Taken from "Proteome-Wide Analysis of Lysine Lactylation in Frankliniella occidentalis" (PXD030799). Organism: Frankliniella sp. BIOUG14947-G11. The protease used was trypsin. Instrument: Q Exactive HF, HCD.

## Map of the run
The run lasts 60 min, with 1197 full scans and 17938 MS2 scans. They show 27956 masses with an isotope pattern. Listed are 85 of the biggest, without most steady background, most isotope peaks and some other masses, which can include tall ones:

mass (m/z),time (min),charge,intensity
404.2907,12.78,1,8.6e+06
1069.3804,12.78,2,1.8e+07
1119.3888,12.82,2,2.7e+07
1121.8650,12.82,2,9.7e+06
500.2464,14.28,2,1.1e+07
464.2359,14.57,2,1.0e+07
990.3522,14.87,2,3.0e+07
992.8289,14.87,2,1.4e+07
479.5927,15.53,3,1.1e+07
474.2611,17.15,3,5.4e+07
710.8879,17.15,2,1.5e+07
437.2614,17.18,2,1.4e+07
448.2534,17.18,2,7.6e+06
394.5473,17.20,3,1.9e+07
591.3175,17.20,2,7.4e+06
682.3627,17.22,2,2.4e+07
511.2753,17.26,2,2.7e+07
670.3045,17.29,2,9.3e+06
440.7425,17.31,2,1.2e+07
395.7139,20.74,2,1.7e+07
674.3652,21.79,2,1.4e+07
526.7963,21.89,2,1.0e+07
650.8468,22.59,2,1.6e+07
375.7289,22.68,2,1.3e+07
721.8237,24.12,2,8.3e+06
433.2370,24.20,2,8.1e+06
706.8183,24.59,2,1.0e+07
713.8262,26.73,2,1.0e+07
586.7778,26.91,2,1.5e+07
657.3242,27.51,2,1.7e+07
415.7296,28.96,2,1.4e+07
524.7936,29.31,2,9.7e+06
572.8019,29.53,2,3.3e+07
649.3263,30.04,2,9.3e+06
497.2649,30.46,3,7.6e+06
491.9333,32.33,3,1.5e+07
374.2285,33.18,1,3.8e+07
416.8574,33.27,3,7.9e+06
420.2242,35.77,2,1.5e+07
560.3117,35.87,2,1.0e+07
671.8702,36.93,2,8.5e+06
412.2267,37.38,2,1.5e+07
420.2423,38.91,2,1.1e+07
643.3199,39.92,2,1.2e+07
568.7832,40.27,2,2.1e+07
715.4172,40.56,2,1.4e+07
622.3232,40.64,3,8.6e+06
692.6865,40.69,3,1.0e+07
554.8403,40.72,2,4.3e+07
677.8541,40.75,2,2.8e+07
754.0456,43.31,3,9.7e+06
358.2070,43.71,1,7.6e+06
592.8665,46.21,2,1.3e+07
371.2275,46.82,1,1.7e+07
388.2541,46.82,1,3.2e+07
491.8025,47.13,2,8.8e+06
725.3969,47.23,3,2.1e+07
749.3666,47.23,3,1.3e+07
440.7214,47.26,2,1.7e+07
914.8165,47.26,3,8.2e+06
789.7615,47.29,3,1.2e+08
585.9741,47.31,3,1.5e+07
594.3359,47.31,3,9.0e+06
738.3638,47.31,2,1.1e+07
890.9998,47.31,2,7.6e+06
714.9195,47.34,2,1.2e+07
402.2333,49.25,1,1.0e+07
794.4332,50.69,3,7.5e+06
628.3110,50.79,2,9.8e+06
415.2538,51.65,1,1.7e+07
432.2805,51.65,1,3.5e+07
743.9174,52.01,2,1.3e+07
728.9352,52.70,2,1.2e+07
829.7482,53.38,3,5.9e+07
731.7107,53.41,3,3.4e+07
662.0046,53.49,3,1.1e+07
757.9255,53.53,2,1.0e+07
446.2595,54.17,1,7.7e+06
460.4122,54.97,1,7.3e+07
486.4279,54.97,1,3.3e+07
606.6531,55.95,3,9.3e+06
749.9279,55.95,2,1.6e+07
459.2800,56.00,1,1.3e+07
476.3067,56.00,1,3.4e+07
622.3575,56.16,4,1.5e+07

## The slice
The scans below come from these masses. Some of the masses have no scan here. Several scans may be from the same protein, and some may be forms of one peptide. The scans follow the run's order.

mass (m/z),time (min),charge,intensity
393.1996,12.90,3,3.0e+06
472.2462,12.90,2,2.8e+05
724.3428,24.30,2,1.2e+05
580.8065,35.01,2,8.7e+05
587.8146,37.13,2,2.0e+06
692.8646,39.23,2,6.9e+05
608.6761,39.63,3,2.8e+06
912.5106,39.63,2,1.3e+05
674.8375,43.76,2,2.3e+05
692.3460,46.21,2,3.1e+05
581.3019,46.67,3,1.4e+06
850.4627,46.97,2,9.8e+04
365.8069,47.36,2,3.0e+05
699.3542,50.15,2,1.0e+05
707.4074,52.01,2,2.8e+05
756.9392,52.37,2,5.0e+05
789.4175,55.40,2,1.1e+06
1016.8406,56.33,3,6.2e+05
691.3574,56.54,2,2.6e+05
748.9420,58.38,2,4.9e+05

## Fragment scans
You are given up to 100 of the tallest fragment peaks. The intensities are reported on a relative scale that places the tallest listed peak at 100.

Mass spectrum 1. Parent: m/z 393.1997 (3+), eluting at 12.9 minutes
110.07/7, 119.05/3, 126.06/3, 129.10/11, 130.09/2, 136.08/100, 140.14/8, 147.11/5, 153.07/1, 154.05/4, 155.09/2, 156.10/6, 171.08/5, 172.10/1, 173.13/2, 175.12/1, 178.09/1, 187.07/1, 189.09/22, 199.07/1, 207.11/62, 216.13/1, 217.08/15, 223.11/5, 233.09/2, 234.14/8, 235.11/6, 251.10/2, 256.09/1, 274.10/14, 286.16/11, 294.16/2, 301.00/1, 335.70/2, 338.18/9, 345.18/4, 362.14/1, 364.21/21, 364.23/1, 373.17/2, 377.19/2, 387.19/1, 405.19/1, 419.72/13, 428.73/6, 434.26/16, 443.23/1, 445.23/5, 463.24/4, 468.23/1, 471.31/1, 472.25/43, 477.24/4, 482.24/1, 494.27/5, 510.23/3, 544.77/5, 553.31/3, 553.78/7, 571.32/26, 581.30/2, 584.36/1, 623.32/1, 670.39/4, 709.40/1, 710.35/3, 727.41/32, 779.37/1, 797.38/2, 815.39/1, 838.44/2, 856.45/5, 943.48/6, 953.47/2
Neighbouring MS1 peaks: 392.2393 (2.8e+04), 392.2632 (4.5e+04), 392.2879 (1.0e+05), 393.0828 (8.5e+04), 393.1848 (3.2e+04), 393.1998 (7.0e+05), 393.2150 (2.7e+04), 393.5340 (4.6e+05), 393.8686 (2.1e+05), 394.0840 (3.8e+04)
Interpretation: AYSEGVHK(lac)SK
ID confidence: 90%
Matched peaks:
110.07 → imm H
129.10 → y1-H2O
130.09 → y1-NH3
136.08 → imm Y
147.11 → y1
187.07 → internal EG
189.09 → internal SE-CO
199.07 → internal SE-H2O
207.11 → a2
216.13 → y2-H2O
217.08 → internal SE
223.11 → internal YS-CO
233.09 → internal YS-H2O
234.14 → y2
235.11 → b2
251.10 → internal YS
256.09 → internal SEG-H2O
274.10 → internal SEG
286.16 → y4^2+
294.16 → internal GVH
335.70 → y5^2+
338.18 → internal HK(lac)
364.21 → y6^2+
373.17 → internal SEGV
387.19 → precursor-H2O^3+
419.72 → y7-H2O^2+
428.73 → y7^2+
434.26 → y3
463.24 → y8-H2O^2+
472.25 → y8^2+
494.27 → internal GVHK(lac)
544.77 → y9-H2O^2+
553.31 → y4-H2O
553.78 → y9^2+
571.32 → y4
670.39 → y5
709.40 → y6-H2O
727.41 → y6
838.44 → y7-H2O
856.45 → y7
943.48 → y8

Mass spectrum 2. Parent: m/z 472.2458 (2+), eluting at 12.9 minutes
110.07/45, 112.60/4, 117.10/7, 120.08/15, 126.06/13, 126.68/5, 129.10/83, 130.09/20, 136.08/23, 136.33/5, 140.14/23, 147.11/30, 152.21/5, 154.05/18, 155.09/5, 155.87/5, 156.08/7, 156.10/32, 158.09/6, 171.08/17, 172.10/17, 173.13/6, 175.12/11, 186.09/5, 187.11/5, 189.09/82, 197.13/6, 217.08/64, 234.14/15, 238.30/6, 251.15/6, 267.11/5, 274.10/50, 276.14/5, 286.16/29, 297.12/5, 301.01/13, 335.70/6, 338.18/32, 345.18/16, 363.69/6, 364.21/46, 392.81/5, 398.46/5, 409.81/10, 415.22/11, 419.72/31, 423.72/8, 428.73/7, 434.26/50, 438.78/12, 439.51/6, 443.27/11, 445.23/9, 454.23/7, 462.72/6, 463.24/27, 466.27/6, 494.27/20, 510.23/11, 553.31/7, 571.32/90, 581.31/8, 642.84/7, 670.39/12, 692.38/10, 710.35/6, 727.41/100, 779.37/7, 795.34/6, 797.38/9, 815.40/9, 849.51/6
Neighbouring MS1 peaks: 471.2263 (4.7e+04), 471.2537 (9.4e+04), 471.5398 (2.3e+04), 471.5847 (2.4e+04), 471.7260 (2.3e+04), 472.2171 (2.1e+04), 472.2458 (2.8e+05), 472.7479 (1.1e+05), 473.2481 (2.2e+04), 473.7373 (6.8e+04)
Relative to scan 1, the neutral mass is about 234.10 Da lighter. The two peak together, so the shorter may have broken off the longer in the ion source. The peaks in common include scan 1's y3, y4, y4^2+, y5, y5^2+, y6, y6^2+ and y7^2+.
Interpretation: SEGVHK(lac)SK
ID confidence: 90%
Matched peaks:
110.07 → imm H
129.10 → y1-H2O
130.09 → y1-NH3
147.11 → y1
189.09 → a2
217.08 → b2
234.14 → y2
274.10 → b3
286.16 → y4^2+
335.70 → y5^2+
338.18 → internal HK(lac)
364.21 → y6^2+
419.72 → y7-H2O^2+
428.73 → y7^2+
434.26 → y3
463.24 → precursor-H2O^2+
494.27 → internal GVHK(lac)
510.23 → b5
553.31 → y4-H2O
571.32 → y4
670.39 → y5
710.35 → b6
727.41 → y6
779.37 → b7-H2O
797.38 → b7

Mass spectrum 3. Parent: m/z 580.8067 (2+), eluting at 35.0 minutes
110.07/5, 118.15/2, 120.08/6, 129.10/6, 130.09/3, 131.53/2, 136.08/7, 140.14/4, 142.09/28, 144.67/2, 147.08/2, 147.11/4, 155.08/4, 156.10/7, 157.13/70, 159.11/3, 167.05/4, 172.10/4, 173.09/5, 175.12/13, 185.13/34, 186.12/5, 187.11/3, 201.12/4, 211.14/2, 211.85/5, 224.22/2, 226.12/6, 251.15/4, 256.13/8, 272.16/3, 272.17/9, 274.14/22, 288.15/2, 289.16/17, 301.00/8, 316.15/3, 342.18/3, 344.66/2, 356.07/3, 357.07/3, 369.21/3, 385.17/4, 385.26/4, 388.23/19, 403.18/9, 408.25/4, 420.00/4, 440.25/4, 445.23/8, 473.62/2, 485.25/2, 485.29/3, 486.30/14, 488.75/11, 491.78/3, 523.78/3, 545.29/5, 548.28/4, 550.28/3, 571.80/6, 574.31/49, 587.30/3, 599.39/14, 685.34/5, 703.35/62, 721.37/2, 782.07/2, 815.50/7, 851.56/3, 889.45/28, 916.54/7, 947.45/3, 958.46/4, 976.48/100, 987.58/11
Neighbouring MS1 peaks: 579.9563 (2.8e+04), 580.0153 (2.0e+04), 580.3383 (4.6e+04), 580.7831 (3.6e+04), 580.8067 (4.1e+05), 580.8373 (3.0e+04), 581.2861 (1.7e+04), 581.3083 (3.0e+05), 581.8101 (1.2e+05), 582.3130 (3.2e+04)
Interpretation: ALSK(cm)EWVNR
ID confidence: 75%
Matched peaks:
157.13 → a2
175.12 → y1
185.13 → b2
201.12 → internal LS
256.13 → internal SK(cm)-H2O
272.16 → b3
274.14 → internal SK(cm)
288.15 → internal K(cm)E-CO
289.16 → y2
316.15 → internal K(cm)E
385.17 → internal SK(cm)E-H2O
388.23 → y3
403.18 → internal SK(cm)E
440.25 → b4-H2O
445.23 → y6^2+
488.75 → y7^2+
545.29 → y8^2+
571.80 → precursor-H2O^2+
574.31 → y4
587.30 → b5
685.34 → y5-H2O
703.35 → y5
889.45 → y6
976.48 → y7

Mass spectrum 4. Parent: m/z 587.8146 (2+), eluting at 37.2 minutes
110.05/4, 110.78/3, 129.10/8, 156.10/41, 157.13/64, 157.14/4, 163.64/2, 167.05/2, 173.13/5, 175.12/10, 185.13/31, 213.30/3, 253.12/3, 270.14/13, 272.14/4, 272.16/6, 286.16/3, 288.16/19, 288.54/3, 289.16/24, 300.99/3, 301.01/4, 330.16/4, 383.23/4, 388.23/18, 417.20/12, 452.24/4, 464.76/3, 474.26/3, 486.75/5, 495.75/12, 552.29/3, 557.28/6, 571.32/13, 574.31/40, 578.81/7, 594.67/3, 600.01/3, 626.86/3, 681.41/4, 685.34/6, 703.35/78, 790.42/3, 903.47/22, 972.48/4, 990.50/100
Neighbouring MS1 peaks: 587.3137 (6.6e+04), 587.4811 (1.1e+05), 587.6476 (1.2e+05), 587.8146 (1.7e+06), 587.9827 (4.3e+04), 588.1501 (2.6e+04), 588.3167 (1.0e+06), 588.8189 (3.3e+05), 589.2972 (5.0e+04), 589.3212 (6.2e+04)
Interpretation: ALSK(lac)EWVNR
ID confidence: 90%
Matched peaks:
157.13 → a2
175.12 → y1
185.13 → b2
270.14 → internal SK(lac)-H2O
272.14 → y2-NH3
272.16 → b3
288.16 → internal SK(lac)
289.16 → y2
330.16 → internal K(lac)E
388.23 → y3
417.20 → internal SK(lac)E
452.24 → y6^2+
486.75 → y7-H2O^2+
495.75 → y7^2+
552.29 → y8^2+
557.28 → y4-NH3
574.31 → y4
578.81 → precursor-H2O^2+
685.34 → y5-H2O
703.35 → y5
903.47 → y6
972.48 → y7-H2O
990.50 → y7

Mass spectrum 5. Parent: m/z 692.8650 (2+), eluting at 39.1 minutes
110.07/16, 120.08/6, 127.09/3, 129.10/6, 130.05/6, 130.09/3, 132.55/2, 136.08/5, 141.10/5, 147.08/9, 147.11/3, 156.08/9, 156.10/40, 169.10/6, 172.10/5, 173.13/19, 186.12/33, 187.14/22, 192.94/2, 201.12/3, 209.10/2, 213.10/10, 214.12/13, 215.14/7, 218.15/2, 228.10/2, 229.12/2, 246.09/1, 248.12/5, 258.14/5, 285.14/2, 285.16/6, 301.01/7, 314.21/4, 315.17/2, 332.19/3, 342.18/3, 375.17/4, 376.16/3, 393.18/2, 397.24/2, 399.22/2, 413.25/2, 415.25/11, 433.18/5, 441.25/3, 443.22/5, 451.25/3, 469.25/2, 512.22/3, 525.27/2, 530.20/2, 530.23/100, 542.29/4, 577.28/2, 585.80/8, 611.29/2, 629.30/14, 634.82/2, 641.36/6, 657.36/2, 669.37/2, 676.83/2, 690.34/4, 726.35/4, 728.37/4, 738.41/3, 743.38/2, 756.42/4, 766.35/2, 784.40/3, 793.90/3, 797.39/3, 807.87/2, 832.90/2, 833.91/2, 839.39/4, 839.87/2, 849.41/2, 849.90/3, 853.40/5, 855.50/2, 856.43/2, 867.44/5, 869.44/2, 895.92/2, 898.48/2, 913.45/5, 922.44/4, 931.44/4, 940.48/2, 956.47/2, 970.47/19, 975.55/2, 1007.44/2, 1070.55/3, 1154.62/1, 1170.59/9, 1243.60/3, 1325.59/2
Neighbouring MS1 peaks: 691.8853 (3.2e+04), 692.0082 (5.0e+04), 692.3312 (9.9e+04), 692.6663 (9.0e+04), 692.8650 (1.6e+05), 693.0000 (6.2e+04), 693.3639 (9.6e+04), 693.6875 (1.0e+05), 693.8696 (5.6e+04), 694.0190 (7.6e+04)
Interpretation: TLK(lac)GGQVVPGYGH
ID confidence: 90%
Matched peaks:
110.07 → imm H
136.08 → imm Y
156.08 → y1
187.14 → a2
213.10 → y2
215.14 → b2
258.14 → internal K(lac)G
285.16 → internal GQV
314.21 → internal LK(lac)
315.17 → internal K(lac)GG
342.18 → internal GGQV
375.17 → internal PGYG
376.16 → y3
397.24 → b3-H2O
415.25 → b3
433.18 → y4
443.22 → internal K(lac)GGQ
530.23 → y5
577.28 → y11-NH3^2+
585.80 → y11^2+
629.30 → y6
657.36 → b6
728.37 → y7
738.41 → b7-H2O
756.42 → b7
855.50 → b8
856.43 → y8
913.45 → y9
970.47 → y10
1154.62 → b11-H2O
1170.59 → y11

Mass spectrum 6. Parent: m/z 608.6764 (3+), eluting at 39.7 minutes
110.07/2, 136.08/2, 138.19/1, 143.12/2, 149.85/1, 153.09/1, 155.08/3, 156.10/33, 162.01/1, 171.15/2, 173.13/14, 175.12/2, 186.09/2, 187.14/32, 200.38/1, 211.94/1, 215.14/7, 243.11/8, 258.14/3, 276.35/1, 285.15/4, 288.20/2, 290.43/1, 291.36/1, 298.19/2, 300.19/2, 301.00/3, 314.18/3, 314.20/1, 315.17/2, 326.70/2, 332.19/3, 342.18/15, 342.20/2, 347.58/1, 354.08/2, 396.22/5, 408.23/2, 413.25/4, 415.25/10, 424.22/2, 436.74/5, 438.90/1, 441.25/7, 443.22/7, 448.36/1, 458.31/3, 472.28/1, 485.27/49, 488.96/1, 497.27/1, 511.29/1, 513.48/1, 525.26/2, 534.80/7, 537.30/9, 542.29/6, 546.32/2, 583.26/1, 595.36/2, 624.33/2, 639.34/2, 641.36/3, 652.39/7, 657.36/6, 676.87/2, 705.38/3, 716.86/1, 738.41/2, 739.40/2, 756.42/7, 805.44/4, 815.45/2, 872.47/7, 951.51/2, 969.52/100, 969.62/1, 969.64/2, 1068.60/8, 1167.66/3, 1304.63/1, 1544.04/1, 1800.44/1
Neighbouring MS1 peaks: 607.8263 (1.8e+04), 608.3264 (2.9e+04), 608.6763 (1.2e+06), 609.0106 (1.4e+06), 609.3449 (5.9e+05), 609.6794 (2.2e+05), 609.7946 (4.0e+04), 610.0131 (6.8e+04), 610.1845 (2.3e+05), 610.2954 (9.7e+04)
Relative to scan 5, this peptide measures about 439.29 Da heavier. Recurring here: that scan's b2, b3, b6 and b7. Moved by the same mass: scan 5's y1 to 595.36 (y5 here), y2 to 652.39 (y6 here), y3 to 815.45 (y7 here), y4 to 872.47 (y8 here), y5 to 969.52 (y9 here).
Interpretation: TLK(lac)GGQVVPGYGHAVLR
ID confidence: 90%
Matched peaks:
110.07 → imm H
136.08 → imm Y
155.08 → internal PG
175.12 → y1
186.09 → internal GQ
187.14 → a2
215.14 → b2
243.11 → internal GGQ
258.14 → internal K(lac)G
285.15 → internal GQV
288.20 → y2
298.19 → y5^2+
314.20 → internal LK(lac)
315.17 → internal K(lac)GG
326.70 → y6^2+
342.18 → internal GGQV
408.23 → y7^2+
415.25 → b3
436.74 → y8^2+
443.22 → internal K(lac)GGQ
458.31 → y4
472.28 → b4
485.27 → y9^2+
511.29 → b5-H2O
534.80 → y10^2+
537.30 → y15^3+
583.26 → internal PGYGHA
595.36 → y5
639.34 → b6-H2O
652.39 → y6
657.36 → b6
676.87 → y13^2+
705.38 → y14^2+
738.41 → b7-H2O
739.40 → b7-NH3
756.42 → b7
805.44 → y15^2+
815.45 → y7
872.47 → y8
969.52 → y9
1068.60 → y10
1167.66 → y11

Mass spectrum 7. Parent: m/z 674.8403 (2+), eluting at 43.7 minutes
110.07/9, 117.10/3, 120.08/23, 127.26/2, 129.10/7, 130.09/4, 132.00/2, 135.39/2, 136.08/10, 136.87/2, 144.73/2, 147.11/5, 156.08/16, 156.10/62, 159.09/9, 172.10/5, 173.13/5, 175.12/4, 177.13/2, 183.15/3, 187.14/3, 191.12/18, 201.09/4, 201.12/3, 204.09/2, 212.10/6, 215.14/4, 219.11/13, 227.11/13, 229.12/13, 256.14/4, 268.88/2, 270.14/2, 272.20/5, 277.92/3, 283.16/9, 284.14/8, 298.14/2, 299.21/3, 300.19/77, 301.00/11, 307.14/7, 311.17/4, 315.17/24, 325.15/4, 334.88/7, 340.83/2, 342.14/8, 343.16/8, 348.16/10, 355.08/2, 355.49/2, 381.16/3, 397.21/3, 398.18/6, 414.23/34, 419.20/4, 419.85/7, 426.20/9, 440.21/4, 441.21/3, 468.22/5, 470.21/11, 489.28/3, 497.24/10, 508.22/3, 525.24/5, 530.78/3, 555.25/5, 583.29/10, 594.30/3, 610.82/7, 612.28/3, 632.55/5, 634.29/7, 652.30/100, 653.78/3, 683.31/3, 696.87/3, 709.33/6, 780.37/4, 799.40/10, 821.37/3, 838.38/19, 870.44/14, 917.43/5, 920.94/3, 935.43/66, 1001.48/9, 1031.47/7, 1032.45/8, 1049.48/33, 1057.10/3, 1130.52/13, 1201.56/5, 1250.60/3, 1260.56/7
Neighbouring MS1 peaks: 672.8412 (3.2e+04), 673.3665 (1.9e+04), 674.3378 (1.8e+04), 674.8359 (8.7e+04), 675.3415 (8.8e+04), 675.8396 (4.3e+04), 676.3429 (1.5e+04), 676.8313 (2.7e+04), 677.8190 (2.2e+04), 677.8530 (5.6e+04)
Interpretation: VK(lac)NPWPNVDAH
ID confidence: 90%
Matched peaks:
110.07 → imm H
156.08 → y1
159.09 → imm W
212.10 → internal NP
227.11 → y2
256.14 → internal PW-CO
272.20 → a2
283.16 → b2-NH3
284.14 → internal PW
300.19 → b2
311.17 → internal PNV
315.17 → internal K(lac)N
342.14 → y3
397.21 → b3-NH3
398.18 → internal NPW
414.23 → b3
426.20 → internal PNVD
441.21 → y4
468.22 → y8^2+
497.24 → internal PNVDA
525.24 → y9^2+
555.25 → y5
594.30 → internal PWPNV
634.29 → y6-H2O
652.30 → y6
709.33 → internal PWPNVD
838.38 → y7
917.43 → y8-H2O
935.43 → y8
1031.47 → y9-H2O
1032.45 → y9-NH3
1049.48 → y9

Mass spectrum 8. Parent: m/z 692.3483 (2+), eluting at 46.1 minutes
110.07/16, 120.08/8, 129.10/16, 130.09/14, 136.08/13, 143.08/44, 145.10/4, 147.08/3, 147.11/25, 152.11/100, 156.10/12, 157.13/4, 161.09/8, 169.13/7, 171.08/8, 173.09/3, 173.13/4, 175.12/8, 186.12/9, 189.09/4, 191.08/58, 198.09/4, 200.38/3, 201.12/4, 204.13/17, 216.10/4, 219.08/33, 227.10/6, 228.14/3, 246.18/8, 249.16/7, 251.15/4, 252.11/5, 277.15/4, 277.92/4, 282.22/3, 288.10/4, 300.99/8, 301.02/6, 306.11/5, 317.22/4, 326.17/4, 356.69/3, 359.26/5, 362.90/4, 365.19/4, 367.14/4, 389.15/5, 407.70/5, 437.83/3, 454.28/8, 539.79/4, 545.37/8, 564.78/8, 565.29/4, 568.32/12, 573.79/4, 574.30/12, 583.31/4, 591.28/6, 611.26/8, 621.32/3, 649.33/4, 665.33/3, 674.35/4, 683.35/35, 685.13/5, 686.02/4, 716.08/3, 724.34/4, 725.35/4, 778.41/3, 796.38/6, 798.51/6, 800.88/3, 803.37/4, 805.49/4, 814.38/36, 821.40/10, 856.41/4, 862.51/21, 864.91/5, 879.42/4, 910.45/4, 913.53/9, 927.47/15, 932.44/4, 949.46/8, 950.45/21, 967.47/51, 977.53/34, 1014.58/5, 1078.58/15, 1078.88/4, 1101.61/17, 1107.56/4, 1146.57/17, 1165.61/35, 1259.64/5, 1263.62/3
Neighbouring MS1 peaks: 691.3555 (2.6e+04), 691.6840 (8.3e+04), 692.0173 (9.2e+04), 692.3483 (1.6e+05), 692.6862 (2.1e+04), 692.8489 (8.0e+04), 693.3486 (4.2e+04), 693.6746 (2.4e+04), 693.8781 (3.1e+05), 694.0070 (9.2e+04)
Interpretation: SMSTDGLM(ox)K(cm)LVK
ID confidence: 75%
Matched peaks:
129.10 → y1-H2O
130.09 → y1-NH3
147.11 → y1
191.08 → a2
219.08 → b2
246.18 → y2
288.10 → b3-H2O
306.11 → b3
359.26 → y3
389.15 → b4-H2O
539.79 → y9^2+
545.37 → y4
574.30 → y10-H2O^2+
583.31 → y10^2+
683.35 → precursor-H2O^2+
798.51 → y7-CH4SO
805.49 → y6
862.51 → y7
913.53 → y8-CH4SO
977.53 → y8
1014.58 → y9-CH4SO
1078.58 → y9
1101.61 → y10-CH4SO
1165.61 → y10

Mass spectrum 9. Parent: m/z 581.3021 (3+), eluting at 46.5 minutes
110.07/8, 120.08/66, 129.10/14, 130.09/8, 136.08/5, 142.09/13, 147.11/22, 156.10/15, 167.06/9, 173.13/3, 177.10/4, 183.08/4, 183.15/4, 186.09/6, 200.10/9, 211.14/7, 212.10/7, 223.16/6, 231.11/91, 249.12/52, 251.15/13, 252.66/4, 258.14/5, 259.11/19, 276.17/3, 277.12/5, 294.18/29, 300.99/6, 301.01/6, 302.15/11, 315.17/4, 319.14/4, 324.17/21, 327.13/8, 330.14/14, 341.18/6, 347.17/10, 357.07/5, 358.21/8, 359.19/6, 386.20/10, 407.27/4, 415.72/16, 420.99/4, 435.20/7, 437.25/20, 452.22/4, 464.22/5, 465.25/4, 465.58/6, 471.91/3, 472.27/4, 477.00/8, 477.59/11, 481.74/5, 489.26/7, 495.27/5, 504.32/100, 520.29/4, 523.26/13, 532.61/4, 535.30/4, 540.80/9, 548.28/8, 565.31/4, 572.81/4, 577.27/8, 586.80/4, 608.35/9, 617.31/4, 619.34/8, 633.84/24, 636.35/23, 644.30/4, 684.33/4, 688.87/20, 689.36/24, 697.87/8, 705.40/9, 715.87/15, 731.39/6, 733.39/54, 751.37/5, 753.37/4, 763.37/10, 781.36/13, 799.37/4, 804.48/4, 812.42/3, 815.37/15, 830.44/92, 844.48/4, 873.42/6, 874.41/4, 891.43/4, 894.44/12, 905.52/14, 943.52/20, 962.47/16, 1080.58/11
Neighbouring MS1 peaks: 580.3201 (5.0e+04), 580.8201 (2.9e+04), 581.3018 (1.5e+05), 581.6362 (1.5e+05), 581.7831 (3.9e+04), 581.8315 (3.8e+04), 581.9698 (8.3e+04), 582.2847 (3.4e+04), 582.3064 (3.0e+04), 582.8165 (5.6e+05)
Interpretation: EFAQK(cm)HLPNDPLFK
ID confidence: 75%
Matched peaks:
110.07 → imm H
120.08 → imm F
129.10 → y1-H2O
130.09 → y1-NH3
147.11 → y1
183.15 → internal LP-CO
200.10 → internal AQ
211.14 → internal LP
212.10 → internal PN
223.16 → internal HL-CO
249.12 → a2
251.15 → internal HL
252.66 → y4^2+
259.11 → b2-H2O
276.17 → y2-H2O
277.12 → b2
294.18 → y2
315.17 → internal QK(cm)
324.17 → internal K(cm)H
327.13 → internal PND
330.14 → b3-H2O
347.17 → internal FAQ
358.21 → internal PLF
386.20 → internal AQK(cm)
407.27 → y3
415.72 → y7^2+
437.25 → internal K(cm)HL
452.22 → internal QK(cm)H
465.58 → y11^3+
472.27 → y8^2+
489.26 → y12^3+
504.32 → y4
523.26 → internal AQK(cm)H
540.80 → y9^2+
565.31 → internal QK(cm)HL
619.34 → y5
633.84 → y10^2+
644.30 → b5-H2O
684.33 → internal PNDPLF
688.87 → y11-H2O^2+
689.36 → y11-NH3^2+
697.87 → y11^2+
733.39 → y6
781.36 → b6-H2O
799.37 → b6
812.42 → y7-H2O
830.44 → y7
894.44 → b7-H2O
943.52 → y8
1080.58 → y9

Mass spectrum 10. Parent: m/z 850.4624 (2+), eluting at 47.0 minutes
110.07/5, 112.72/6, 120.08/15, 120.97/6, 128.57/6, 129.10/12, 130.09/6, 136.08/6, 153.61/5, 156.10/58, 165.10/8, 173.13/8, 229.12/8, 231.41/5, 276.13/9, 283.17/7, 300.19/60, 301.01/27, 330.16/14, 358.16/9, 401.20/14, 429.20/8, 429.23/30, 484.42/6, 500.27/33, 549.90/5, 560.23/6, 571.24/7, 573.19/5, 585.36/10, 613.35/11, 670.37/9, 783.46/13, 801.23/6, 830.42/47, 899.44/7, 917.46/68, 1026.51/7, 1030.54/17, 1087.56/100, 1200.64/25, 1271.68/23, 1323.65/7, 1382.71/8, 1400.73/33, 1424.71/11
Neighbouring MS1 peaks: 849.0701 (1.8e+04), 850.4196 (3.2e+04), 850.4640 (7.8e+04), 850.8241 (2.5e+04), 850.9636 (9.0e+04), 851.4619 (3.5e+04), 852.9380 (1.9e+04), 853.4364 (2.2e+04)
Interpretation: VK(lac)EALGLSPTDEQLK
ID confidence: 90%
Matched peaks:
129.10 → y1-H2O
130.09 → y1-NH3
283.17 → b2-NH3
300.19 → b2
330.16 → internal K(lac)E
401.20 → internal K(lac)EA
429.23 → b3
500.27 → b4
571.24 → internal PTDEQ
585.36 → a5
613.35 → b5
670.37 → b6
783.46 → b7
830.42 → y7
899.44 → y8-H2O
917.46 → y8
1030.54 → y9
1087.56 → y10
1200.64 → y11
1271.68 → y12
1382.71 → y13-H2O
1400.73 → y13

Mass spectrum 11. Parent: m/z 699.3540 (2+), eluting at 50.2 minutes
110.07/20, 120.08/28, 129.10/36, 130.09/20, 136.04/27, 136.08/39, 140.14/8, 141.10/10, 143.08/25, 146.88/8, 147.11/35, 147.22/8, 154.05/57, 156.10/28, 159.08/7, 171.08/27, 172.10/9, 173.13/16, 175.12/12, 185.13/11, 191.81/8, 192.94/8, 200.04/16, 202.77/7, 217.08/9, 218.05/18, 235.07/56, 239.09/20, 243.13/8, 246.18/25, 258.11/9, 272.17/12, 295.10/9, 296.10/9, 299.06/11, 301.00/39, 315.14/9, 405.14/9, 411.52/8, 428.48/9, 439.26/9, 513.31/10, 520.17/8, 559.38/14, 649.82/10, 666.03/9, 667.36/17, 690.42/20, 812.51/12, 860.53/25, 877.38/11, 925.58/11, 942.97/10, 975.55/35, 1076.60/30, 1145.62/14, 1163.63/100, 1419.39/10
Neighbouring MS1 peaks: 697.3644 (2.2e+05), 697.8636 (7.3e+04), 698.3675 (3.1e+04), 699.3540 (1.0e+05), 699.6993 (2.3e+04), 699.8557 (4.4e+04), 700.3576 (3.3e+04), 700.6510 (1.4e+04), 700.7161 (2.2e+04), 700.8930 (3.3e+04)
Interpretation: SM(ox)STDGLMK(lac)LVK
ID confidence: 90%
Matched peaks:
129.10 → y1-H2O
130.09 → y1-NH3
147.11 → y1
171.08 → b2-CH4SO
235.07 → b2
246.18 → y2
258.11 → b3-CH4SO
405.14 → b4-H2O
520.17 → b5-H2O
559.38 → y4
667.36 → precursor-CH4SO^2+
690.42 → y5
860.53 → y7
975.55 → y8
1076.60 → y9
1145.62 → y10-H2O
1163.63 → y10

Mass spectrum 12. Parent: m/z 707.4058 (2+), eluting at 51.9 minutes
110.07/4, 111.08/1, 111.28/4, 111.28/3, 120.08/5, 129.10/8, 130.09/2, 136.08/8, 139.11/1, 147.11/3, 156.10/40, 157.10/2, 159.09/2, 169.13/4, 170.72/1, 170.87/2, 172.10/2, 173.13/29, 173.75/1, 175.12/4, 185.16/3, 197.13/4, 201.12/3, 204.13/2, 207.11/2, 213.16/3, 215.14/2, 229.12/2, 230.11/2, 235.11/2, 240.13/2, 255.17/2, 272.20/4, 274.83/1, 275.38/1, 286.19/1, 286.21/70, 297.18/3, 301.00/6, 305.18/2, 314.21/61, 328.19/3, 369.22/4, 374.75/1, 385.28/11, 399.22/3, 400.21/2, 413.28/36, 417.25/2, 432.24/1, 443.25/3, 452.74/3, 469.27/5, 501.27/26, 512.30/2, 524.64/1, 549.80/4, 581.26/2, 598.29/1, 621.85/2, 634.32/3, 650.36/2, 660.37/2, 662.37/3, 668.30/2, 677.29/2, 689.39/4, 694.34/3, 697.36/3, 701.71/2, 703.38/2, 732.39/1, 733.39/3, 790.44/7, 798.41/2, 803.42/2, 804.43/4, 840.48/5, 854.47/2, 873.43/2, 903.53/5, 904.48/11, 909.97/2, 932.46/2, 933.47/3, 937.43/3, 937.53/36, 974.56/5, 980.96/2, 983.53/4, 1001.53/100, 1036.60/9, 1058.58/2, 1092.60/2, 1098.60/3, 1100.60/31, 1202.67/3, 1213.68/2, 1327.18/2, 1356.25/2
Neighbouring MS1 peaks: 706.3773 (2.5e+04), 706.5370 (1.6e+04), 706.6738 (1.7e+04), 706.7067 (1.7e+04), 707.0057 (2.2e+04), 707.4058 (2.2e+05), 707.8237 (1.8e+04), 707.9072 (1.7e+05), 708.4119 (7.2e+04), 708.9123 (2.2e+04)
Interpretation: K(lac)IVPPILM(ox)ETGK
ID confidence: 90%
Matched peaks:
129.10 → y1-H2O
130.09 → y1-NH3
147.11 → y1
169.13 → internal VP-CO
173.13 → a1
185.16 → internal IV-CO
197.13 → internal VP
204.13 → y2
213.16 → internal IV
286.21 → a2
297.18 → b2-NH3
305.18 → y3
314.21 → b2
385.28 → a3
413.28 → b3
452.74 → y8^2+
469.27 → y9-CH4SO^2+
501.27 → y9^2+
581.26 → y5
694.34 → y6
697.36 → internal PPILM(ox)E
840.48 → y8-CH4SO
904.48 → y8
937.53 → y9-CH4SO
983.53 → y9-H2O
1001.53 → y9
1036.60 → y10-CH4SO
1092.60 → b9-NH3
1100.60 → y10
1213.68 → y11

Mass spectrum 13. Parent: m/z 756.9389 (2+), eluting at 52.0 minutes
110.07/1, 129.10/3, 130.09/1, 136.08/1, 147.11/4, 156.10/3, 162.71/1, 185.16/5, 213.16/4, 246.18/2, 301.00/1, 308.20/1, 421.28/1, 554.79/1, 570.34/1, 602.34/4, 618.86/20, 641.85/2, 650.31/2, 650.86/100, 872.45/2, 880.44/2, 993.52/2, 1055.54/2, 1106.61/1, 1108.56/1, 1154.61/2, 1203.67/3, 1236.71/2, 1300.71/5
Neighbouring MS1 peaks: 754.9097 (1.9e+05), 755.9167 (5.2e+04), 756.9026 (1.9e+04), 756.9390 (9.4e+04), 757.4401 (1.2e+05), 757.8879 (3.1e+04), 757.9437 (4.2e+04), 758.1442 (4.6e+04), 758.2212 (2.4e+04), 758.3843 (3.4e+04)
Interpretation: IVPPILM(ox)ETGK(lac)VK
ID confidence: 80%
Matched peaks:
129.10 → y1-H2O
130.09 → y1-NH3
147.11 → y1
185.16 → a2
213.16 → b2
246.18 → y2
308.20 → internal PPI
421.28 → internal PPIL
570.34 → y10-CH4SO^2+
602.34 → y10^2+
618.86 → y11-CH4SO^2+
641.85 → y11-H2O^2+
650.86 → y11^2+
880.44 → y7
993.52 → y8
1106.61 → y9
1203.67 → y10
1236.71 → y11-CH4SO
1300.71 → y11

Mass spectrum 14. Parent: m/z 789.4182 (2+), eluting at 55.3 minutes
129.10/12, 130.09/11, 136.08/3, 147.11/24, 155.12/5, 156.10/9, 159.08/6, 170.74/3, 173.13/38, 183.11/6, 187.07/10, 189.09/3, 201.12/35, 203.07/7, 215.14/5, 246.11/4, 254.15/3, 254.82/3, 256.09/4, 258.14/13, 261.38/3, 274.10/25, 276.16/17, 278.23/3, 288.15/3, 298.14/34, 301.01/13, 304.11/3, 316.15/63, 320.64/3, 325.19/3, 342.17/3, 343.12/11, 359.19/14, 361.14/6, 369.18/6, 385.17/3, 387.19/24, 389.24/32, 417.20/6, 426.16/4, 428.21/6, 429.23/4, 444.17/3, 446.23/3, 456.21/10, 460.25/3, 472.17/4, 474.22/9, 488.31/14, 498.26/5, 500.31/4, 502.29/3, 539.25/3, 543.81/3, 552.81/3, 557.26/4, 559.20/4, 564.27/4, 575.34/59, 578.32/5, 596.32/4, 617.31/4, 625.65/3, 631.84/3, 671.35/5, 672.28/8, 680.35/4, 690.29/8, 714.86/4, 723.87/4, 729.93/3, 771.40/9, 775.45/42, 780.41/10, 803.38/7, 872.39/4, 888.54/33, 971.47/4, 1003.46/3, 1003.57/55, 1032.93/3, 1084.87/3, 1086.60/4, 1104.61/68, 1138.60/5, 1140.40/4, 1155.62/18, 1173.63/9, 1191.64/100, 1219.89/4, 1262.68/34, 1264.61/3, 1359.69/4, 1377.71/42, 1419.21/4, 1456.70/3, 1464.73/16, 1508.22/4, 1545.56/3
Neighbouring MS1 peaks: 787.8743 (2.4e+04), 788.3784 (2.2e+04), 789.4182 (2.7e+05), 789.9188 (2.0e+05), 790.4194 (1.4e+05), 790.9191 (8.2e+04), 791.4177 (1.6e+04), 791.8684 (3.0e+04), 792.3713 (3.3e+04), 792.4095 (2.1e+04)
Interpretation: LSDASTDLK(lac)SVLEK
ID confidence: 90%
Matched peaks:
129.10 → y1-H2O
130.09 → y1-NH3
147.11 → y1
159.08 → internal AS
173.13 → a2
183.11 → b2-H2O
187.07 → internal DA
189.09 → internal ST
201.12 → b2
203.07 → internal SD
256.09 → internal SDA-H2O
258.14 → y2-H2O
274.10 → internal SDA
276.16 → y2
288.15 → a3
298.14 → b3-H2O
304.11 → internal STD
316.15 → b3
359.19 → a4
361.14 → internal SDAS
369.18 → b4-H2O
387.19 → b4
389.24 → y3
417.20 → internal STDL
429.23 → internal DLK(lac)
446.23 → a5
456.21 → b5-H2O
474.22 → b5
488.31 → y4
500.31 → internal LK(lac)SV
502.29 → y8^2+
543.81 → y9-H2O^2+
552.81 → y9^2+
557.26 → b6-H2O
575.34 → y5
596.32 → y10^2+
631.84 → y11^2+
672.28 → b7-H2O
680.35 → y12-H2O^2+
690.29 → b7
723.87 → y13-H2O^2+
775.45 → y6
780.41 → precursor-H2O^2+
803.38 → b8
888.54 → y7
1003.57 → y8
1086.60 → y9-H2O
1104.61 → y9
1173.63 → y10-H2O
1191.64 → y10
1262.68 → y11
1359.69 → y12-H2O
1377.71 → y12
1464.73 → y13

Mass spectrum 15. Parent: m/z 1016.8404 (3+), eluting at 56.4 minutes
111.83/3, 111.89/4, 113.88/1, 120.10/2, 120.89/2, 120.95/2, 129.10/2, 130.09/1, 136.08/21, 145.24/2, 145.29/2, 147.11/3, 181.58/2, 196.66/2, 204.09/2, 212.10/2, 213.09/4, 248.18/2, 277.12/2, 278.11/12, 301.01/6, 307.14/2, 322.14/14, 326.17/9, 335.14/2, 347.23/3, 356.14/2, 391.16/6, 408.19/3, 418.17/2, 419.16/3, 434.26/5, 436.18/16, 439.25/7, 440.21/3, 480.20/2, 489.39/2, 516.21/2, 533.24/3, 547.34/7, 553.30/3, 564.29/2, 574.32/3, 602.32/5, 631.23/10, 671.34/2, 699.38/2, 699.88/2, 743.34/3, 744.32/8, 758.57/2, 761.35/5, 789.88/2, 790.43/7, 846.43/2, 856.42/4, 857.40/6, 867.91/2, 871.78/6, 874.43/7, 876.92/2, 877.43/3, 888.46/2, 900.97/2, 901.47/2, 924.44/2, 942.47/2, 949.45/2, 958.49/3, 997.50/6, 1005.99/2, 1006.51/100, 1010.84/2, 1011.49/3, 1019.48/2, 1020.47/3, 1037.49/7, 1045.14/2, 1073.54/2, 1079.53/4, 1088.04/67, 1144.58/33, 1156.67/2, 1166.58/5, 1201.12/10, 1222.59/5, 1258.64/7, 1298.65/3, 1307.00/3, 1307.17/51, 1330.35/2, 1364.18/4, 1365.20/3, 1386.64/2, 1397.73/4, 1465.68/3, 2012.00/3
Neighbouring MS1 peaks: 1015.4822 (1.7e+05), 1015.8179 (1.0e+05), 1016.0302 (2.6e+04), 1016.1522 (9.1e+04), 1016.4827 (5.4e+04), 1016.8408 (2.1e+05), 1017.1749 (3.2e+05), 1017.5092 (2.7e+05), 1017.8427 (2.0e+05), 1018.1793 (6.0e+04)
Interpretation: no reliable match

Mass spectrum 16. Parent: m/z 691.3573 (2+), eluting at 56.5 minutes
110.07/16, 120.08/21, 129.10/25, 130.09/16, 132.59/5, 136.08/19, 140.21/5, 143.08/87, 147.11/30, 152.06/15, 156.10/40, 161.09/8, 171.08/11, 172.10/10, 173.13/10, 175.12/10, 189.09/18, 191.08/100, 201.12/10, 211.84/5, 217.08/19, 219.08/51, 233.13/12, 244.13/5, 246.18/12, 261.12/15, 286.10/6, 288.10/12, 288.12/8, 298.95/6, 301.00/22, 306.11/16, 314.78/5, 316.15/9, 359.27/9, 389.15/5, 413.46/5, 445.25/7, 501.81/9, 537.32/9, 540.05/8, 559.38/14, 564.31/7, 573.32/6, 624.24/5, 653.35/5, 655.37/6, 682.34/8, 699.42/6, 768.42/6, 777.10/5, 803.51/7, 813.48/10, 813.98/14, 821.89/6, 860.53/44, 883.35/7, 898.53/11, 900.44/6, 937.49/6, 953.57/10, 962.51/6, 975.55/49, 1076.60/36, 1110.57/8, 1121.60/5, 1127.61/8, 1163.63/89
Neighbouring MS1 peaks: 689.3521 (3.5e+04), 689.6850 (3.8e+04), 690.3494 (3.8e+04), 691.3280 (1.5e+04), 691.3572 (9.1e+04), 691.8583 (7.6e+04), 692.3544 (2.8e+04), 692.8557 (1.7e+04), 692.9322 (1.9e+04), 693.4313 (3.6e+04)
Compared with scan 11, this peptide measures about 15.99 Da lighter. Shared peaks include scan 11's y1, y2, y4, y7, y8, y9 and y10. Moved by the same mass: scan 11's b2 to 219.08.
Interpretation: SMSTDGLMK(lac)LVK
ID confidence: 90%
Matched peaks:
129.10 → y1-H2O
130.09 → y1-NH3
147.11 → y1
161.09 → internal ST-CO
171.08 → internal ST-H2O
189.09 → internal ST
191.08 → a2
217.08 → internal TD
219.08 → b2
246.18 → y2
288.10 → b3-H2O
306.11 → b3
359.27 → y3
389.15 → b4-H2O
445.25 → internal LMK(lac)
559.38 → y4
573.32 → y10-H2O^2+
803.51 → y6
860.53 → y7
975.55 → y8
1076.60 → y9
1163.63 → y10

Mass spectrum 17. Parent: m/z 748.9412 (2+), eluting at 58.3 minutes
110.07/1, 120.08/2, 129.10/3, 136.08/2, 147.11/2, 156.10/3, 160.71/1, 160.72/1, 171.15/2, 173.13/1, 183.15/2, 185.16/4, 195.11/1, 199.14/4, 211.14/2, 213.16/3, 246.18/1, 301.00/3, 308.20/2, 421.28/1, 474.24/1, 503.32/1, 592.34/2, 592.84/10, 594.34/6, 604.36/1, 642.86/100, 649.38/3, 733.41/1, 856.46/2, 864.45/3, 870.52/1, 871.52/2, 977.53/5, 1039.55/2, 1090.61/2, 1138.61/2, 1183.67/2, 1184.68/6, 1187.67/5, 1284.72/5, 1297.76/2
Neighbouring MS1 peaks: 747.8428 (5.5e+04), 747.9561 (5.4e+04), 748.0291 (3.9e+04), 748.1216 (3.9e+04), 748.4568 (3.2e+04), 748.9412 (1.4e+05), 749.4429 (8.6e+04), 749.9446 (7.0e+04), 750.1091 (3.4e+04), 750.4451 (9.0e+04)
Interpretation: IVPPILMETGK(lac)VK
ID confidence: 90%
Matched peaks:
129.10 → y1-H2O
147.11 → y1
183.15 → internal PI-CO
185.16 → a2
195.11 → internal PP
211.14 → internal PI
213.16 → b2
246.18 → y2
308.20 → internal PPI
421.28 → internal PPIL
503.32 → y4
594.34 → y10^2+
604.36 → y5
642.86 → y11^2+
733.41 → y6
864.45 → y7
977.53 → y8
1090.61 → y9
1187.67 → y10
1284.72 → y11

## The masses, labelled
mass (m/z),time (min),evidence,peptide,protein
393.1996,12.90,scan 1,AYSEGVHK(lac)SK,Citrate synthase (A0A6J1S3K9)
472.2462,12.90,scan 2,SEGVHK(lac)SK,Citrate synthase (A0A6J1S3K9)
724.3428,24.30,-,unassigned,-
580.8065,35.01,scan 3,ALSK(cm)EWVNR (uncertain),"Citrate synthase (A0A6J1S3K9), if the peptide is right"
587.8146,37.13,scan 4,ALSK(lac)EWVNR,Citrate synthase (A0A6J1S3K9)
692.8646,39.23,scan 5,TLK(lac)GGQVVPGYGH,Citrate synthase (A0A6J1S3K9)
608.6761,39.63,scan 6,TLK(lac)GGQVVPGYGHAVLR,Citrate synthase (A0A6J1S3K9)
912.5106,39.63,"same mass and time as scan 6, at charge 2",TLK(lac)GGQVVPGYGHAVLR,Citrate synthase (A0A6J1S3K9)
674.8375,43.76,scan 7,VK(lac)NPWPNVDAH,Citrate synthase (A0A6J1S3K9)
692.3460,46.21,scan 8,SMSTDGLM(ox)K(cm)LVK (uncertain),"Citrate synthase (A0A6J1S3K9), if the peptide is right"
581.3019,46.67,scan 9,EFAQK(cm)HLPNDPLFK (uncertain),"Citrate synthase (A0A6J1S3K9), if the peptide is right"
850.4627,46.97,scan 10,VK(lac)EALGLSPTDEQLK,Citrate synthase (A0A6J1S3K9)
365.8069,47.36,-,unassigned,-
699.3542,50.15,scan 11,SM(ox)STDGLMK(lac)LVK,Citrate synthase (A0A6J1S3K9)
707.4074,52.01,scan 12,K(lac)IVPPILM(ox)ETGK,Citrate synthase (A0A6J1S3K9)
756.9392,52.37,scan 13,IVPPILM(ox)ETGK(lac)VK (uncertain),"Citrate synthase (A0A6J1S3K9), if the peptide is right"
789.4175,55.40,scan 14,LSDASTDLK(lac)SVLEK,Citrate synthase (A0A6J1S3K9)
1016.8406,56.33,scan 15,unassigned,-
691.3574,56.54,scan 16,SMSTDGLMK(lac)LVK,Citrate synthase (A0A6J1S3K9)
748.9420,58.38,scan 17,IVPPILMETGK(lac)VK,Citrate synthase (A0A6J1S3K9)

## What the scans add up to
- Scans 1, 2, 4, 5, 6, 7, 10, 11, 12, 14, 16 and 17: 11 peptides of Citrate synthase (LOC113204726, A0A6J1S3K9, Frankliniella occidentalis). These scans cover residues 28-41, 138-146, 186-195, 317-331, 337-353, 384-406 and 453-464 of its 465 residues. Scans 3, 8, 9 and 13 may belong here too.